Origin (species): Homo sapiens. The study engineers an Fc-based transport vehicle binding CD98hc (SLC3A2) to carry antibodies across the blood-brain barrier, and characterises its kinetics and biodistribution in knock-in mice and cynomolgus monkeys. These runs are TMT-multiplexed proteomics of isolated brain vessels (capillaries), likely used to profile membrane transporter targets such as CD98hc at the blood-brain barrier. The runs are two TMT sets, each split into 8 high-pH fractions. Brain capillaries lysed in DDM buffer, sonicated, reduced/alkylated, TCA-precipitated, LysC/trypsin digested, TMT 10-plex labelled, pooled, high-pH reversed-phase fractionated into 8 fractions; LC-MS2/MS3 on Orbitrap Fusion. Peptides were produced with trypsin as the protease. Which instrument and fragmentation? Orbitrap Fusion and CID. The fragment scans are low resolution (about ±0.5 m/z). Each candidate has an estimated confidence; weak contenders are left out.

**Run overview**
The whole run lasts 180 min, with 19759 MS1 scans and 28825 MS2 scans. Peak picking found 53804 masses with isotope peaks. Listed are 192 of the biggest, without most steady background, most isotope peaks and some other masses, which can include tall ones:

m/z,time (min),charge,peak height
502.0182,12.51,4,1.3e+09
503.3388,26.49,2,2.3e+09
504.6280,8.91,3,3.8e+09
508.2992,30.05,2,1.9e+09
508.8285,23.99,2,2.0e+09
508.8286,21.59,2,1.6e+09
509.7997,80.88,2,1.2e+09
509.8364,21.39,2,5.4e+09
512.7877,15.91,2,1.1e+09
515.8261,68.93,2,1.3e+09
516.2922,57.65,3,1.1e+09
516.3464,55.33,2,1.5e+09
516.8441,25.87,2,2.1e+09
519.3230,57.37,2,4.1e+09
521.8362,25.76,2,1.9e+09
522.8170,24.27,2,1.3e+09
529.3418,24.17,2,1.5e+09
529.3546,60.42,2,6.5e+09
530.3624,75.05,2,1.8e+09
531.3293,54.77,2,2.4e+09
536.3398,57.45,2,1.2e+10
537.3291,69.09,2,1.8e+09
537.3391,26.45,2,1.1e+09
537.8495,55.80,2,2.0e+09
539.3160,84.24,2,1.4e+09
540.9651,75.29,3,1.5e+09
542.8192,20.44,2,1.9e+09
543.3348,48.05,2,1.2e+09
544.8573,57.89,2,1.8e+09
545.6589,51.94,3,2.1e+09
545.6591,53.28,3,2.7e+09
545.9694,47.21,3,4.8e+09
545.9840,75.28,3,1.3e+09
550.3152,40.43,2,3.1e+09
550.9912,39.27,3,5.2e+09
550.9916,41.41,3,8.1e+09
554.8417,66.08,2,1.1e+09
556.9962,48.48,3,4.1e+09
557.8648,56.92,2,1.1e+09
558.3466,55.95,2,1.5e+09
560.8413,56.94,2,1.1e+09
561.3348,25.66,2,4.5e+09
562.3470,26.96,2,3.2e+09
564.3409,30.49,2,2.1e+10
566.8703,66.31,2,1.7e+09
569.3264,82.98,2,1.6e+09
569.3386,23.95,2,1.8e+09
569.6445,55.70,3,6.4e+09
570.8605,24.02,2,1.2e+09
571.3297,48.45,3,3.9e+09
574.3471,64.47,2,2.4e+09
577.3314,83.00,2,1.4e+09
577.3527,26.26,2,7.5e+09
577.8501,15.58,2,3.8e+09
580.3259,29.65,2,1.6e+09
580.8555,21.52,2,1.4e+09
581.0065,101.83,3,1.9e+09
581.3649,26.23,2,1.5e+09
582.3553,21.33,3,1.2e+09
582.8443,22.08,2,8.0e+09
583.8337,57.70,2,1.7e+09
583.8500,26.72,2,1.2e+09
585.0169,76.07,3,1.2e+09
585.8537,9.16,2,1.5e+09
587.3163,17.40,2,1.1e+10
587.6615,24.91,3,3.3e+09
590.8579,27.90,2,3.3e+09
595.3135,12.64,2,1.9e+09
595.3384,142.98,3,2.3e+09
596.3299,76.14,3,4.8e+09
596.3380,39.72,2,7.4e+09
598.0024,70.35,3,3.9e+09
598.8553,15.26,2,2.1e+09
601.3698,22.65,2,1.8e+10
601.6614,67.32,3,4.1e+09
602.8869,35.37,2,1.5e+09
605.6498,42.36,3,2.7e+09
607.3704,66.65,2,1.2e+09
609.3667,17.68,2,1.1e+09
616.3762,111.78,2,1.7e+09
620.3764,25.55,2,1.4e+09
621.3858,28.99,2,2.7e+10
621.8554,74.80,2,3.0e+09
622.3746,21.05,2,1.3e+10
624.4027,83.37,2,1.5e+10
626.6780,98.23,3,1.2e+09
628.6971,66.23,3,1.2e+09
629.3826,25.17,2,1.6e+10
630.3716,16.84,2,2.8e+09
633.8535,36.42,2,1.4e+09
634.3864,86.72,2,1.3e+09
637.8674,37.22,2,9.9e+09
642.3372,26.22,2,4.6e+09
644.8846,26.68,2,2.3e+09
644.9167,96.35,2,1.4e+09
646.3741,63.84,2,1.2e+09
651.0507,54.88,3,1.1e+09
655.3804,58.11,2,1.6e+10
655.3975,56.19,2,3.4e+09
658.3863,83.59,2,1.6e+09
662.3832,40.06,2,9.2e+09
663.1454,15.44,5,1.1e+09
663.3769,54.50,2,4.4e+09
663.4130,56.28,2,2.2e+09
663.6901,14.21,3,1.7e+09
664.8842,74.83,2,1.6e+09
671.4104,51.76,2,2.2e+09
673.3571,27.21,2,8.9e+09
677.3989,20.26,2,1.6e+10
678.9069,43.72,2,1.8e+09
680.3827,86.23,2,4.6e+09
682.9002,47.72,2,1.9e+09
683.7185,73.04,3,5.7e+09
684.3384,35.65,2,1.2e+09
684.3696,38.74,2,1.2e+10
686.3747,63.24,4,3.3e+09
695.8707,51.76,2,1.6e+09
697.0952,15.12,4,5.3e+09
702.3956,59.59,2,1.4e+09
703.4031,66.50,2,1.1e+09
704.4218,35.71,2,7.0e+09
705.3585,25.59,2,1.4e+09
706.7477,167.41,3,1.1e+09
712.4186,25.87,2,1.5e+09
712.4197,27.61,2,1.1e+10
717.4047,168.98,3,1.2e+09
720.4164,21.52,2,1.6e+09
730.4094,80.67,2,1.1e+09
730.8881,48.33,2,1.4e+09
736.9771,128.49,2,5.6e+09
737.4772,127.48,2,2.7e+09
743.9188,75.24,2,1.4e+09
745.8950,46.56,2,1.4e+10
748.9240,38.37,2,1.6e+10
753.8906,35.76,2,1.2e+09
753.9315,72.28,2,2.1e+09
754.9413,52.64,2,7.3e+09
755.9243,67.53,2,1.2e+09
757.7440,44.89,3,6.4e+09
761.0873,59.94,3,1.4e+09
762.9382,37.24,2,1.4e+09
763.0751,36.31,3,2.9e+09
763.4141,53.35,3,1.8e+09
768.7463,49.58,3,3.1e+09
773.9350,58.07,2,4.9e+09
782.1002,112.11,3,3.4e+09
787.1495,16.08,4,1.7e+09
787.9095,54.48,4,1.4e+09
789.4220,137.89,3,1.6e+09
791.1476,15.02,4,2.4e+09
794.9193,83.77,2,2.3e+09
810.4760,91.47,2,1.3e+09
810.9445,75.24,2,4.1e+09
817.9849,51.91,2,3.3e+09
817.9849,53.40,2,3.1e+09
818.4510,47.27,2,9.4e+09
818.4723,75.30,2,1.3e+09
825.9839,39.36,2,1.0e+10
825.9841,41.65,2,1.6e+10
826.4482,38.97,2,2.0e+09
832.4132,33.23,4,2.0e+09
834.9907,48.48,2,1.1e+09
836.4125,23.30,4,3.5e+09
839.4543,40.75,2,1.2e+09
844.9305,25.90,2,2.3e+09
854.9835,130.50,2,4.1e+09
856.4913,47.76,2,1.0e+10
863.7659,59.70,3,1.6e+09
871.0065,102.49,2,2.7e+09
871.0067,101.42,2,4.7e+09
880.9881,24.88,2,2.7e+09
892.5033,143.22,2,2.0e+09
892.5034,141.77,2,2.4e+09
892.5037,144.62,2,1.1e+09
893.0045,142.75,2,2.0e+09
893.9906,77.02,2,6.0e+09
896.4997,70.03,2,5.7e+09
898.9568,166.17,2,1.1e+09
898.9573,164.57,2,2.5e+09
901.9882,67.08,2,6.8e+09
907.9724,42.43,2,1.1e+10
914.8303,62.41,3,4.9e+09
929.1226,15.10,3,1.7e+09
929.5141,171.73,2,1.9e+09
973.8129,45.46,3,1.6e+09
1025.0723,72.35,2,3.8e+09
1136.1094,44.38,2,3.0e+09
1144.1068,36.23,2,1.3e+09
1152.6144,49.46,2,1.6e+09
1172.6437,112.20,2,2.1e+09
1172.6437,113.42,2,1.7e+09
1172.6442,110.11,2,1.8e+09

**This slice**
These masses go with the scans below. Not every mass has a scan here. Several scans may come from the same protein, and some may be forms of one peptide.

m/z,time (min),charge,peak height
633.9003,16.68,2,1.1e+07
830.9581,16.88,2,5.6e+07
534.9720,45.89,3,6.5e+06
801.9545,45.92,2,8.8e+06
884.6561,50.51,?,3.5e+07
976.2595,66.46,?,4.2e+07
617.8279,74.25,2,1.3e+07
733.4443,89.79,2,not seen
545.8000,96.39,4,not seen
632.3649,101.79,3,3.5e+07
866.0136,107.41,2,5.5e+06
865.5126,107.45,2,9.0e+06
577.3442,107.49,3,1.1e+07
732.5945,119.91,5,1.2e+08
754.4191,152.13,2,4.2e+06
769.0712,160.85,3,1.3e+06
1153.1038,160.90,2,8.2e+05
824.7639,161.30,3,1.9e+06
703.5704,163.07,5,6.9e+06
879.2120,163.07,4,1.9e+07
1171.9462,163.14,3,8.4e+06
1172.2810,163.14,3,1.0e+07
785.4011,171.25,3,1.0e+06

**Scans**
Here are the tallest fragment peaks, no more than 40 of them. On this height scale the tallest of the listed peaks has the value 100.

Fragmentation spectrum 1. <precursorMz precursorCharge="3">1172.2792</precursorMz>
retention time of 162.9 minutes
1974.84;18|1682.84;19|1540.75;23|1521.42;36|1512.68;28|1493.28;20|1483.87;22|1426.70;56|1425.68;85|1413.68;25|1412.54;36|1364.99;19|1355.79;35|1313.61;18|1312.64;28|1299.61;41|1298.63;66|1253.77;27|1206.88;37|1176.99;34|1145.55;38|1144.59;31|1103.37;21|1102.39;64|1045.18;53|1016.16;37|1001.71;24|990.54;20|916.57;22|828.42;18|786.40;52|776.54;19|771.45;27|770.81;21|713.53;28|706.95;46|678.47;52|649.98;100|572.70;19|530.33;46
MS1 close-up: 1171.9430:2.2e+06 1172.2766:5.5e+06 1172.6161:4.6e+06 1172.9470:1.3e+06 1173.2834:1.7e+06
Peptide: [+229.1629]-ELEQVC[+57.0215]NPIISGLYQGAGGPGPGGFGAQGPK[+229.1629] selected as M+1
Conf.: 85%
Close rivals: none of these [15%]
Assigned peaks: 649.98 y12^2+; 1425.68 b10; 1298.63 y12; 1102.39 b7; 1426.70 b10 isotope; 1045.18 y21^2+; 678.47 y13^2+; 786.40 y6; 706.95 y14^2+; 530.33 y3; 1299.61 y12 isotope; 1016.16 b16^2+; 1206.88 y24^2+; 1521.42 b29^2+; 1412.54 y14; 1355.79 y13 or b25-H2O^2+; 1144.59 y10; 713.53 b10^2+; 1512.68 b11; 1312.64 b9; 1253.77 b23-H2O^2+; 1413.68 y14 isotope; 1001.71 y20^2+; 1540.75 y16; 1483.87 b28-H2O^2+ or y15; 916.57 y18^2+; 1103.37 b7 isotope; 770.81 y16^2+; 990.54 y8; 1364.99 b25^2+; 572.70 y10^2+; 1682.84 b13; 1313.61 b9 isotope; 828.42 b5

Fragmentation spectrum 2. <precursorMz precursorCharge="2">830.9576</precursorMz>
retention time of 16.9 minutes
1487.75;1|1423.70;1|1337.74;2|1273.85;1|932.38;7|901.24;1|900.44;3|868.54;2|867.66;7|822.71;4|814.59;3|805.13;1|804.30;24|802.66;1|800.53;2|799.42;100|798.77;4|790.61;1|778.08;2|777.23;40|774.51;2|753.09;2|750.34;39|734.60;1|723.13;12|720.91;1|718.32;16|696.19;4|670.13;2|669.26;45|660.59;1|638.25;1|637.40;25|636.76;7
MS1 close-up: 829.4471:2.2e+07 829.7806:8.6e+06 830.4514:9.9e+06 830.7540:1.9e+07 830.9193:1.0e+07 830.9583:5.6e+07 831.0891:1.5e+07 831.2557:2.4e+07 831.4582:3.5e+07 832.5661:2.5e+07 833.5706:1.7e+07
Peptide: unidentified

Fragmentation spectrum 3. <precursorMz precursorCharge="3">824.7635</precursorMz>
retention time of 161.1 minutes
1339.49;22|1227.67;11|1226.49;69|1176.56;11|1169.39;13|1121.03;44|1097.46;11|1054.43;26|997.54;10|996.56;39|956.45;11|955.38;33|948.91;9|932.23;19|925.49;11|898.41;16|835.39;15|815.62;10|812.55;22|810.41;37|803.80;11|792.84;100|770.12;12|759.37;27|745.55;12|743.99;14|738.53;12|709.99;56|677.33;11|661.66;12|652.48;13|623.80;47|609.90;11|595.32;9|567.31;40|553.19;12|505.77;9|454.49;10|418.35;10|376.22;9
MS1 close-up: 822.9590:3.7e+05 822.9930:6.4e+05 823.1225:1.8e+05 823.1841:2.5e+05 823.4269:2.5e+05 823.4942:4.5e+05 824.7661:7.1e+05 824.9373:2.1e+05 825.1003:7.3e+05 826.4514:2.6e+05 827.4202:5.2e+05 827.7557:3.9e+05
Peptide: [+229.1629]-LVGPESIAHIGDVMFTGTADGR
Conf.: 99%
Assigned peaks: 1226.49 y12; 709.99 b12^2+; 623.80 b10^2+; 1121.03 b20^2+; 567.31 b9^2+; 996.56 b8; 955.38 y9; 759.37 b13^2+; 1054.43 y10; 812.55 b6; 1339.49 y13; 898.41 b15^2+; 652.48 b11^2+; 1169.39 y11; 925.49 b7; 677.33 y7; 956.45 y9 isotope; 1227.67 y12 isotope; 997.54 b8 isotope; 948.91 b16^2+

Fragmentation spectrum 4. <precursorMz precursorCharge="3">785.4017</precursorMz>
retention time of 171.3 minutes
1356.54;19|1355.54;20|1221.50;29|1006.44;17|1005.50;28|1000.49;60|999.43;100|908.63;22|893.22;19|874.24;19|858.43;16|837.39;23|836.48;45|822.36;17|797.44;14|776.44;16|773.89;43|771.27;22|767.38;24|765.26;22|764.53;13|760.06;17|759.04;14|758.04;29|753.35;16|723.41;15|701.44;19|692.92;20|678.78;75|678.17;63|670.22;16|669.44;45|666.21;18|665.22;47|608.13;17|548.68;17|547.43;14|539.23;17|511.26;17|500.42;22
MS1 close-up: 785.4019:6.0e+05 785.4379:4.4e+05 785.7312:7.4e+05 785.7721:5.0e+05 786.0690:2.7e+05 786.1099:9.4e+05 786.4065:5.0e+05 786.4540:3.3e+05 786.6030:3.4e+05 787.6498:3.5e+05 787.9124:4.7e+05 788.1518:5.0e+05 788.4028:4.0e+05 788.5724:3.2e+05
Peptide: [+229.1629]-APLPDLYPFGTMR[+0.9840]GGGFGDR
Conf.: 40%
Close rivals: none of these [60%]
Assigned peaks: 999.43 b7; 678.78 y13^2+; 1000.49 b7 isotope; 665.22 y7; 836.48 b6; 669.44 y13-H2O^2+; 758.04 b12-H2O^2+; 767.38 b12^2+; 837.39 b6 isotope; 500.42 b7^2+; 1355.54 y13; 874.24 b14^2+ or y16^2+; 701.44 b11^2+; 1356.54 y13 isotope; 666.21 y7 isotope; 822.36 y8; 511.26 b3; 608.13 y6; 760.06 y14^2+; 723.41 b5

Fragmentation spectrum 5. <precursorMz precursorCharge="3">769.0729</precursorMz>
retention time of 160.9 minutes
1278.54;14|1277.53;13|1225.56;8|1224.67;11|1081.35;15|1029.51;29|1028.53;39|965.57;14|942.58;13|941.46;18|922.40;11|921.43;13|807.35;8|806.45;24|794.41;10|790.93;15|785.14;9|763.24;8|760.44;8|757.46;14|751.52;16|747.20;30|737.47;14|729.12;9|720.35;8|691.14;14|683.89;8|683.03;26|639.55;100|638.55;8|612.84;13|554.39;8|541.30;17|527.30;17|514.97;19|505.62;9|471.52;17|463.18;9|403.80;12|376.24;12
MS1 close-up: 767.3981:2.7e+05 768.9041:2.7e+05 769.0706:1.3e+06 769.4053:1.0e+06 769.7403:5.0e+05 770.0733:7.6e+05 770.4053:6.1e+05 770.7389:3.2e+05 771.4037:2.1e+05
Peptide: [+229.1629]-SPLPLGFSPVC[+57.0215]DPMDSK[+229.1629]
Conf.: 99%
Assigned peaks: 639.55 y9^2+; 1028.53 b8; 1029.51 b8 isotope; 683.03 y10^2+; 806.45 y5; 514.97 b8^2+; 941.46 b7; 541.30 y7^2+; 527.30 b3; 1081.35 y7; 965.57 b16^2+; 737.47 b5; 942.58 b7 isotope; 921.43 y6; 1277.53 y9; 612.84 b10^2+; 376.24 y1; 403.80 y5^2+; 1224.67 b10; 794.41 b6; 463.18 y2; 785.14 y12^2+; 807.35 y5 isotope; 554.39 b9-H2O^2+; 763.24 parent-H2O^3+; 1225.56 b10 isotope

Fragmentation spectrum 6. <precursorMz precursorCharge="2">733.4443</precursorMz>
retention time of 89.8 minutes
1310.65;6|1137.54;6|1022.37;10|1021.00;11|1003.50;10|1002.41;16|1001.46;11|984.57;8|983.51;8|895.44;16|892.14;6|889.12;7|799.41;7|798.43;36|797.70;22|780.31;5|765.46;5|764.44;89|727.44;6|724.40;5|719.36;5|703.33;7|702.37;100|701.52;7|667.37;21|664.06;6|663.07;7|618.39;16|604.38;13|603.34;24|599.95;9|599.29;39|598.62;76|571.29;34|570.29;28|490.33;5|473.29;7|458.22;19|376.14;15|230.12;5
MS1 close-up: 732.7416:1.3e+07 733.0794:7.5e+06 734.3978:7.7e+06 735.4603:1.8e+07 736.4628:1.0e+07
Peptide: [+229.1629]-VEIMPPPPK[+229.1629]
Conf.: 99%
Assigned peaks: 702.37 b4; 764.44 y5; 571.29 b3; 570.29 y3; 667.37 y4; 458.22 b2; 895.44 y6; 376.14 y1; 473.29 y2; 703.33 b4 isotope; 799.41 b5; 1137.54 y8; 765.46 y5 isotope; 724.40 parent-H2O^2+

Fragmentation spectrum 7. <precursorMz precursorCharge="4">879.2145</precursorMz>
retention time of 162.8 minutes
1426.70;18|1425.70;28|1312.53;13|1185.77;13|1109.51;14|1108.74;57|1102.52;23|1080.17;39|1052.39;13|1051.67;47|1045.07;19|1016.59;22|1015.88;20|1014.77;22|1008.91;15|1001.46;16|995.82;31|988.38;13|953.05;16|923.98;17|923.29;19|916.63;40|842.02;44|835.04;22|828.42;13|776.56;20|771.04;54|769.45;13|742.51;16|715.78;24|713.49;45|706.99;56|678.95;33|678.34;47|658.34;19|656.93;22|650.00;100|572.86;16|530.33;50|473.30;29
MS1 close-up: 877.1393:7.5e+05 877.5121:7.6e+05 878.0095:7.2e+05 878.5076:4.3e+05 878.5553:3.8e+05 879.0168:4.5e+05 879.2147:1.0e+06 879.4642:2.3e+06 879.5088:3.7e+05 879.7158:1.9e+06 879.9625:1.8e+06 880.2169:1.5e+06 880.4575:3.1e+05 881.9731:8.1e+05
Peptide: [+229.1629]-ELEQVC[+57.0215]NPIISGLYQGAGGPGPGGFGAQGPK[+229.1629]
Conf.: 99%
Assigned peaks: 650.00 y12^2+; 1108.74 b19^2+; 706.99 y14^2+; 771.04 y16^2+; 530.33 y3; 1051.67 b17^2+; 678.34 y13^2+; 713.49 b10^2+; 916.63 y18^2+; 1080.17 b18^2+; 473.30 y2; 1425.70 b10; 1102.52 b7; 835.04 y17^2+; 656.93 b9^2+; 1045.07 y21^2+; 658.34 y4; 1426.70 b10 isotope; 742.51 y15^2+; 1001.46 y20^2+; 572.86 y10^2+; 828.42 b5; 769.45 y6-NH3; 988.38 b6; 1185.77 b21^2+; 1312.53 b9

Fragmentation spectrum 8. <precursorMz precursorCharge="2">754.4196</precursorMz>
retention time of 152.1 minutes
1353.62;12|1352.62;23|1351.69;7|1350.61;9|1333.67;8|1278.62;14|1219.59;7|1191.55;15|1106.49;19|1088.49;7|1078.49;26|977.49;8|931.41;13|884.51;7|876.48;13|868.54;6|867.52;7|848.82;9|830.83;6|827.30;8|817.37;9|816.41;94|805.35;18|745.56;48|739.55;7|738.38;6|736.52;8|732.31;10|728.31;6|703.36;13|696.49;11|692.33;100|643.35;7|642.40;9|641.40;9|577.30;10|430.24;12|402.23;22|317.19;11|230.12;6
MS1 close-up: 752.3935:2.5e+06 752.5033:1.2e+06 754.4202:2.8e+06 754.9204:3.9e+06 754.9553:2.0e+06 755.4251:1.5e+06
Peptide: [+229.1629]-SIFDIATELNR
Conf.: 99%
Assigned peaks: 692.33 b4; 816.41 y7; 745.56 parent-H2O^2+; 1078.49 y9; 402.23 y3 or a2; 1106.49 b8; 805.35 b5; 1191.55 y10; 876.48 b6; 703.36 y6; 931.41 y8; 430.24 b2; 317.19 b1; 577.30 b3; 817.37 y7 isotope; 977.49 b7; 1333.67 b10; 1219.59 b9; 1088.49 b8-H2O

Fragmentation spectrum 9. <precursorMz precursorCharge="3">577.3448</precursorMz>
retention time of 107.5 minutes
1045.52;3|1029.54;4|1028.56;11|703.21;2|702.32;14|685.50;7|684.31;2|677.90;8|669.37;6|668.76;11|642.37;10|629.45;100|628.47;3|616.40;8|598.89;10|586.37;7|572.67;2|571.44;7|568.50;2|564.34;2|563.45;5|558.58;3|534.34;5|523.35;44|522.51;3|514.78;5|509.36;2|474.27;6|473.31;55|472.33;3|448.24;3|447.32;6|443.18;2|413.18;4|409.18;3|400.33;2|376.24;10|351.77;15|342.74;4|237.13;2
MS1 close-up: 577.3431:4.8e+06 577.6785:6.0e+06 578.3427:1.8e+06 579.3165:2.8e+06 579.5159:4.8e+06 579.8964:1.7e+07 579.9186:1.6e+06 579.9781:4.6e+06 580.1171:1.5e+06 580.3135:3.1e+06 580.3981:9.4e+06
Peptide: [+229.1629]-ENTQPFVVLPK[+229.1629]
Conf.: 95%
Assigned peaks: 629.45 b9^2+ or y9^2+; 473.31 y2; 523.35 b7^2+; 351.77 b4^2+; 702.32 b4; 668.76 b10-H2O^2+; 1028.56 y7; 376.24 y1; 586.37 y3; 685.50 y4; 474.27 y2 isotope; 1029.54 y7 isotope; 1045.52 b7; 684.31 b4-H2O; 703.21 b4 isotope

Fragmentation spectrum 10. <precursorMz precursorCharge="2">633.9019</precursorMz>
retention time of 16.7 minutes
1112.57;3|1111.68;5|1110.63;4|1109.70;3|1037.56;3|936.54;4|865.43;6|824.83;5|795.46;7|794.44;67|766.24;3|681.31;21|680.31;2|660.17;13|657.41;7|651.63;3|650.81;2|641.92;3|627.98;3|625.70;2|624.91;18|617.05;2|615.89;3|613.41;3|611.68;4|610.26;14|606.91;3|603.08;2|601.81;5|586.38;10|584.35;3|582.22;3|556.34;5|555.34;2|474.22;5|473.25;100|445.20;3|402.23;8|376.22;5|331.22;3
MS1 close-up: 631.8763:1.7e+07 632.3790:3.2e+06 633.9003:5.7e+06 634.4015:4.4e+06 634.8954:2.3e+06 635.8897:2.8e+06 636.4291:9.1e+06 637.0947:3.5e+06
Peptide: [+229.1629]-TAAHAIPK[+229.1629]
Conf.: 99%
Assigned peaks: 473.25 y2 or b3; 794.44 y5; 681.31 b5; 624.91 parent-H2O^2+; 610.26 b4; 586.38 y3; 402.23 b2; 657.41 y4; 795.46 y5 isotope; 865.43 y6; 376.22 y1; 936.54 y7; 331.22 b1; 445.20 a3

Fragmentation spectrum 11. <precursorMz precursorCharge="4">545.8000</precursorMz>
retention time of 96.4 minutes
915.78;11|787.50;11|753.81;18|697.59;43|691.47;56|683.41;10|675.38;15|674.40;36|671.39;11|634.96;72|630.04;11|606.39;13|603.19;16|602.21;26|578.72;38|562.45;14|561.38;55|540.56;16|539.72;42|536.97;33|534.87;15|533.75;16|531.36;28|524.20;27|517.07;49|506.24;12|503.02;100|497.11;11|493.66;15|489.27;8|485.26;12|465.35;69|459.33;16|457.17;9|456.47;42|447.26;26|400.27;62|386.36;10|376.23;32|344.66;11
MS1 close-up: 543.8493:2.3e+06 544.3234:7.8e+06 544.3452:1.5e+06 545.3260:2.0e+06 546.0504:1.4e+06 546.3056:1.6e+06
Peptide: DRDHFQLGSLSHLLNAK[+229.1629]
Conf.: 99%
Assigned peaks: 503.02 b13^3+; 634.96 y10^2+; 465.35 b12^3+; 400.27 b6^2+; 691.47 y11^2+; 561.38 y3; 697.59 b12^2+; 578.72 b15^3+; 674.40 y4; 376.23 y1; 524.20 b4; 447.26 y2; 753.81 b13^2+; 675.38 y4 isotope; 562.45 y3 isotope; 606.39 y9^2+; 485.26 b8^2+; 506.24 y7^2+ or b4-H2O; 671.39 b5; 787.50 y5

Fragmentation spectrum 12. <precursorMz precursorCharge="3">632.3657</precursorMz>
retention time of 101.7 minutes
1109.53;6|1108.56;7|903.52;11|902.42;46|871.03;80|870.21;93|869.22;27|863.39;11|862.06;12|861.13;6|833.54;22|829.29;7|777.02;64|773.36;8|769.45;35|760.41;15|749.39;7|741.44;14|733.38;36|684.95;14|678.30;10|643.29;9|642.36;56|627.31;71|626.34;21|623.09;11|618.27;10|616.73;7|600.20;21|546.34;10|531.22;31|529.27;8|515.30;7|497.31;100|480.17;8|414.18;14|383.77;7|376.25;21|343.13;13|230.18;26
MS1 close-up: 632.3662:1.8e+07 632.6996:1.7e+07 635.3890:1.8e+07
Peptide: [+229.1629]-LALDMEINAYRK[+229.1629]
Conf.: 99%
Assigned peaks: 497.31 y6^2+; 627.31 y8^2+; 777.02 y11^2+; 642.36 b4; 902.42 b6; 376.25 y1; 626.34 parent-H2O^3+; 760.41 b11^2+; 684.95 y9^2+; 414.18 b2; 741.44 y10^2+; 343.13 b1; 903.52 b6 isotope; 863.39 y5-NH3; 678.30 y3-NH3; 618.27 y8-H2O^2+; 643.29 b4 isotope; 773.36 b5; 383.77 y4^2+; 515.30 y2-NH3; 749.39 y4-NH3

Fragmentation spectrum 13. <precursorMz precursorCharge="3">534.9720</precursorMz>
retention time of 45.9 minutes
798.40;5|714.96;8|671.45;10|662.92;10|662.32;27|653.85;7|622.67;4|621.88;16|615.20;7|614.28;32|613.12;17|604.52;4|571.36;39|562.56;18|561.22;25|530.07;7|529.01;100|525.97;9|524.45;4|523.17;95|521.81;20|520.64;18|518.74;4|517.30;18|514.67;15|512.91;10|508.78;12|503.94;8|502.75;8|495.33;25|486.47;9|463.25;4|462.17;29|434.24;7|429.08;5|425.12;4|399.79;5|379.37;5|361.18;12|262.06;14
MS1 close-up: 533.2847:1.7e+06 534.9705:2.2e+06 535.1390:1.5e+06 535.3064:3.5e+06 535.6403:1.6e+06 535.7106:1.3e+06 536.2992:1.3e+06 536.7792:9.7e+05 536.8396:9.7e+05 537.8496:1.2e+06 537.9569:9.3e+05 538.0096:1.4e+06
Peptide: [+229.1629]-LSPSPSSR[+0.9840]VTVSR
Conf.: 90%
Assigned peaks: 529.01 parent-H2O^3+; 571.36 b9^2+; 614.28 b4; 462.17 y4; 662.32 b11-H2O^2+; 561.22 y5; 495.33 y9^2+; 521.81 b8^2+; 621.88 b10^2+ or y12-H2O^2+; 262.06 y2; 361.18 y3; 671.45 b11^2+; 512.91 b8-H2O^2+; 714.96 b12^2+; 434.24 b7-H2O^2+; 615.20 b4 isotope; 798.40 b6; 399.79 b6^2+; 463.25 y4 isotope

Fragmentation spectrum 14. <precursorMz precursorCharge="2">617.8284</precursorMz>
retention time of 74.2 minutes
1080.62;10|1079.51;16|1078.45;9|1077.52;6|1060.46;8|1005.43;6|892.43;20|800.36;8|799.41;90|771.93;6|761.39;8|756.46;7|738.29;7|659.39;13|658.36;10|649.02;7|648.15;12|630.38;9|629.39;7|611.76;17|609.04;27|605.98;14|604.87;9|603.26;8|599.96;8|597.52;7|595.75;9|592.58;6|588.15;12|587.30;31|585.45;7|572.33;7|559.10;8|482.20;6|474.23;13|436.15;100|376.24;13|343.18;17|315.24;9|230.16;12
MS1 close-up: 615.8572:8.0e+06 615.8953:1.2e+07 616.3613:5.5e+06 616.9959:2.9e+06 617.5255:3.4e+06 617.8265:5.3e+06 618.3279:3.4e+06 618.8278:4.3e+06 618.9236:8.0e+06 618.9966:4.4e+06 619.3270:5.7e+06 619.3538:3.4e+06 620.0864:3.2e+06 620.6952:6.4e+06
Peptide: [+229.1629]-LMLPDTC[+57.0215]R
Conf.: 99%
Assigned peaks: 436.15 y3; 799.41 b5; 587.30 b3; 609.04 parent-H2O^2+; 892.43 y7; 343.18 b1; 474.23 b2; 588.15 b3 isotope; 648.15 y5; 315.24 a1; 761.39 y6; 1060.46 b7; 800.36 b5 isotope

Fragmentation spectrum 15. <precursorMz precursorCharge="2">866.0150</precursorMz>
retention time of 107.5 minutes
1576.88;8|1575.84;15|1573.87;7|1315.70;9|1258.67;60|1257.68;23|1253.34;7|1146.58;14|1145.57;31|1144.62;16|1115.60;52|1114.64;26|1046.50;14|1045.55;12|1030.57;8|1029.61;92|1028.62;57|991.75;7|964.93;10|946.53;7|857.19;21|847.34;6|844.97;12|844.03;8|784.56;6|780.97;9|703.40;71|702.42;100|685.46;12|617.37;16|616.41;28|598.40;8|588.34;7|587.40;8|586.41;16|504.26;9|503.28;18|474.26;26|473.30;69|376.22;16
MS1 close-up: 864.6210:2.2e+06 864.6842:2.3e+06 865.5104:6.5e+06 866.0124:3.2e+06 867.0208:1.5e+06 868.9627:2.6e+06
Relative to scan 9, the neutral mass is about 1.00 Da heavier. The peaks in common include scan 9's y1, y2, y3, y4 and y7.
Peptide: [+229.1629]-EN[+0.9840]TQPFVVLPK[+229.1629]
Conf.: 80%
Close rivals: [+229.1629]-ENTQPFVVLPK[+229.1629] selected as M+1 [5%]
Assigned peaks (top candidate): 473.30 y2; 1258.67 b9; 1028.62 y7; 1145.57 b8; 474.26 b2; 1257.68 y9; 857.19 parent-H2O^2+; 586.41 y3; 376.22 y1; 1146.58 b8 isotope; 1046.50 b7; 685.46 y4; 587.40 y3 isotope; 784.56 y5

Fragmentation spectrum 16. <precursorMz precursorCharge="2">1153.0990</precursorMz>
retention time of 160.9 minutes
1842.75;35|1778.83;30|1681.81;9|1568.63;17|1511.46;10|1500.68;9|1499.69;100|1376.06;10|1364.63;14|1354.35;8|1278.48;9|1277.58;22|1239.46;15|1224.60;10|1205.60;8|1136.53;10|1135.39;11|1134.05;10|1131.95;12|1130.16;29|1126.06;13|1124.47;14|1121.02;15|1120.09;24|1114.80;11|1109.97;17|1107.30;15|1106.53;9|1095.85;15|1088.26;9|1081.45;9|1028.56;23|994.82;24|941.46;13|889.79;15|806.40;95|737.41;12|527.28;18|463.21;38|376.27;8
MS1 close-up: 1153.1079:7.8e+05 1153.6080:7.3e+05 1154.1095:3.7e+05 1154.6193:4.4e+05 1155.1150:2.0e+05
Same neutral mass as scan 5, at another charge and at about the same time. Recurring here: that scan's b7, b8, b10, y1, y2, y5, y7 and y9.
Peptide: [+229.1629]-SPLPLGFSPVC[+57.0215]DPMDSK[+229.1629]
Conf.: 99%
Assigned peaks: 1499.69 b12; 806.40 y5; 463.21 y2; 1842.75 b15; 1778.83 y14; 994.82 y16^2+; 1028.56 b8; 1277.58 y9; 527.28 b3; 1568.63 y12; 889.79 y14^2+; 1364.63 y10; 941.46 b7; 737.41 b5; 1224.60 b10; 1500.68 b12 isotope; 1681.81 y13; 1278.48 y9 isotope; 1081.45 y7; 376.27 y1

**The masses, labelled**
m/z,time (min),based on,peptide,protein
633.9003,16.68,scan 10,[+229.1629]-TAAHAIPK[+229.1629],AP3B2
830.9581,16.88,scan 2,no label,-
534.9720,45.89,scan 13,[+229.1629]-LSPSPSSR[+0.9840]VTVSR,LMNB2 (or a close relative)
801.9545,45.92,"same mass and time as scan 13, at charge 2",[+229.1629]-LSPSPSSR[+0.9840]VTVSR,LMNB2 (or a close relative)
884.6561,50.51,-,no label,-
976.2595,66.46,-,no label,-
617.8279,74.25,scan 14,[+229.1629]-LMLPDTC[+57.0215]R,AP3B2
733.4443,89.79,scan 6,[+229.1629]-VEIMPPPPK[+229.1629],DBT
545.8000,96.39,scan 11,DRDHFQLGSLSHLLNAK[+229.1629],AP3B2
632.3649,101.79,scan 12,[+229.1629]-LALDMEINAYRK[+229.1629],LMNB2
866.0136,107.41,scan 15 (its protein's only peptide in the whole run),[+229.1629]-EN[+0.9840]TQPFVVLPK[+229.1629] (modification uncertain),NIBAN1 (rests on one peptide)
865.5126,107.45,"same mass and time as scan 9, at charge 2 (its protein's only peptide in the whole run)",[+229.1629]-ENTQPFVVLPK[+229.1629],NIBAN1 (rests on one peptide)
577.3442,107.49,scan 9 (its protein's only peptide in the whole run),[+229.1629]-ENTQPFVVLPK[+229.1629],NIBAN1 (rests on one peptide)
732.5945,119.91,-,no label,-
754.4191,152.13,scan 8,[+229.1629]-SIFDIATELNR,DBT
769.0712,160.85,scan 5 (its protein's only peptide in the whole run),[+229.1629]-SPLPLGFSPVC[+57.0215]DPMDSK[+229.1629],MVB12A (rests on one peptide)
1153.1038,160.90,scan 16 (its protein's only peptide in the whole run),[+229.1629]-SPLPLGFSPVC[+57.0215]DPMDSK[+229.1629],MVB12A (rests on one peptide)
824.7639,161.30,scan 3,[+229.1629]-LVGPESIAHIGDVMFTGTADGR,APMAP
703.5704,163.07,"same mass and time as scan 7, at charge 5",[+229.1629]-ELEQVC[+57.0215]NPIISGLYQGAGGPGPGGFGAQGPK[+229.1629],HSPA1A
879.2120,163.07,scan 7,[+229.1629]-ELEQVC[+57.0215]NPIISGLYQGAGGPGPGGFGAQGPK[+229.1629],HSPA1A
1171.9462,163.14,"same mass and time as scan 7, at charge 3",[+229.1629]-ELEQVC[+57.0215]NPIISGLYQGAGGPGPGGFGAQGPK[+229.1629],HSPA1A
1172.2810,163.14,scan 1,[+229.1629]-ELEQVC[+57.0215]NPIISGLYQGAGGPGPGGFGAQGPK[+229.1629] selected as M+1,HSPA1A
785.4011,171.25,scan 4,[+229.1629]-APLPDLYPFGTMR[+0.9840]GGGFGDR (only a guess),"DDX17, if the peptide is right"

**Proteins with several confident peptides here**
- Scans 6 and 8: 2 peptides of Lipoamide acyltransferase component of branched-chain alpha-keto acid dehydrogenase complex, mitochondrial (DBT, P11182). These scans cover residues 223-231 and 366-376 of its 482 residues.
- Scans 10, 11 and 14: 3 peptides of AP-3 complex subunit beta-2 (AP3B2, Q13367). These scans cover residues 164-171, 618-634 and 999-1006 of its 1082 residues.
- Scans 12 and 13: 2 peptides of Lamin-B2 (LMNB2, Q03252). These scans cover residues 382-393 and 404-416 of its 620 residues. 1 of the peptides could also come from a close relative.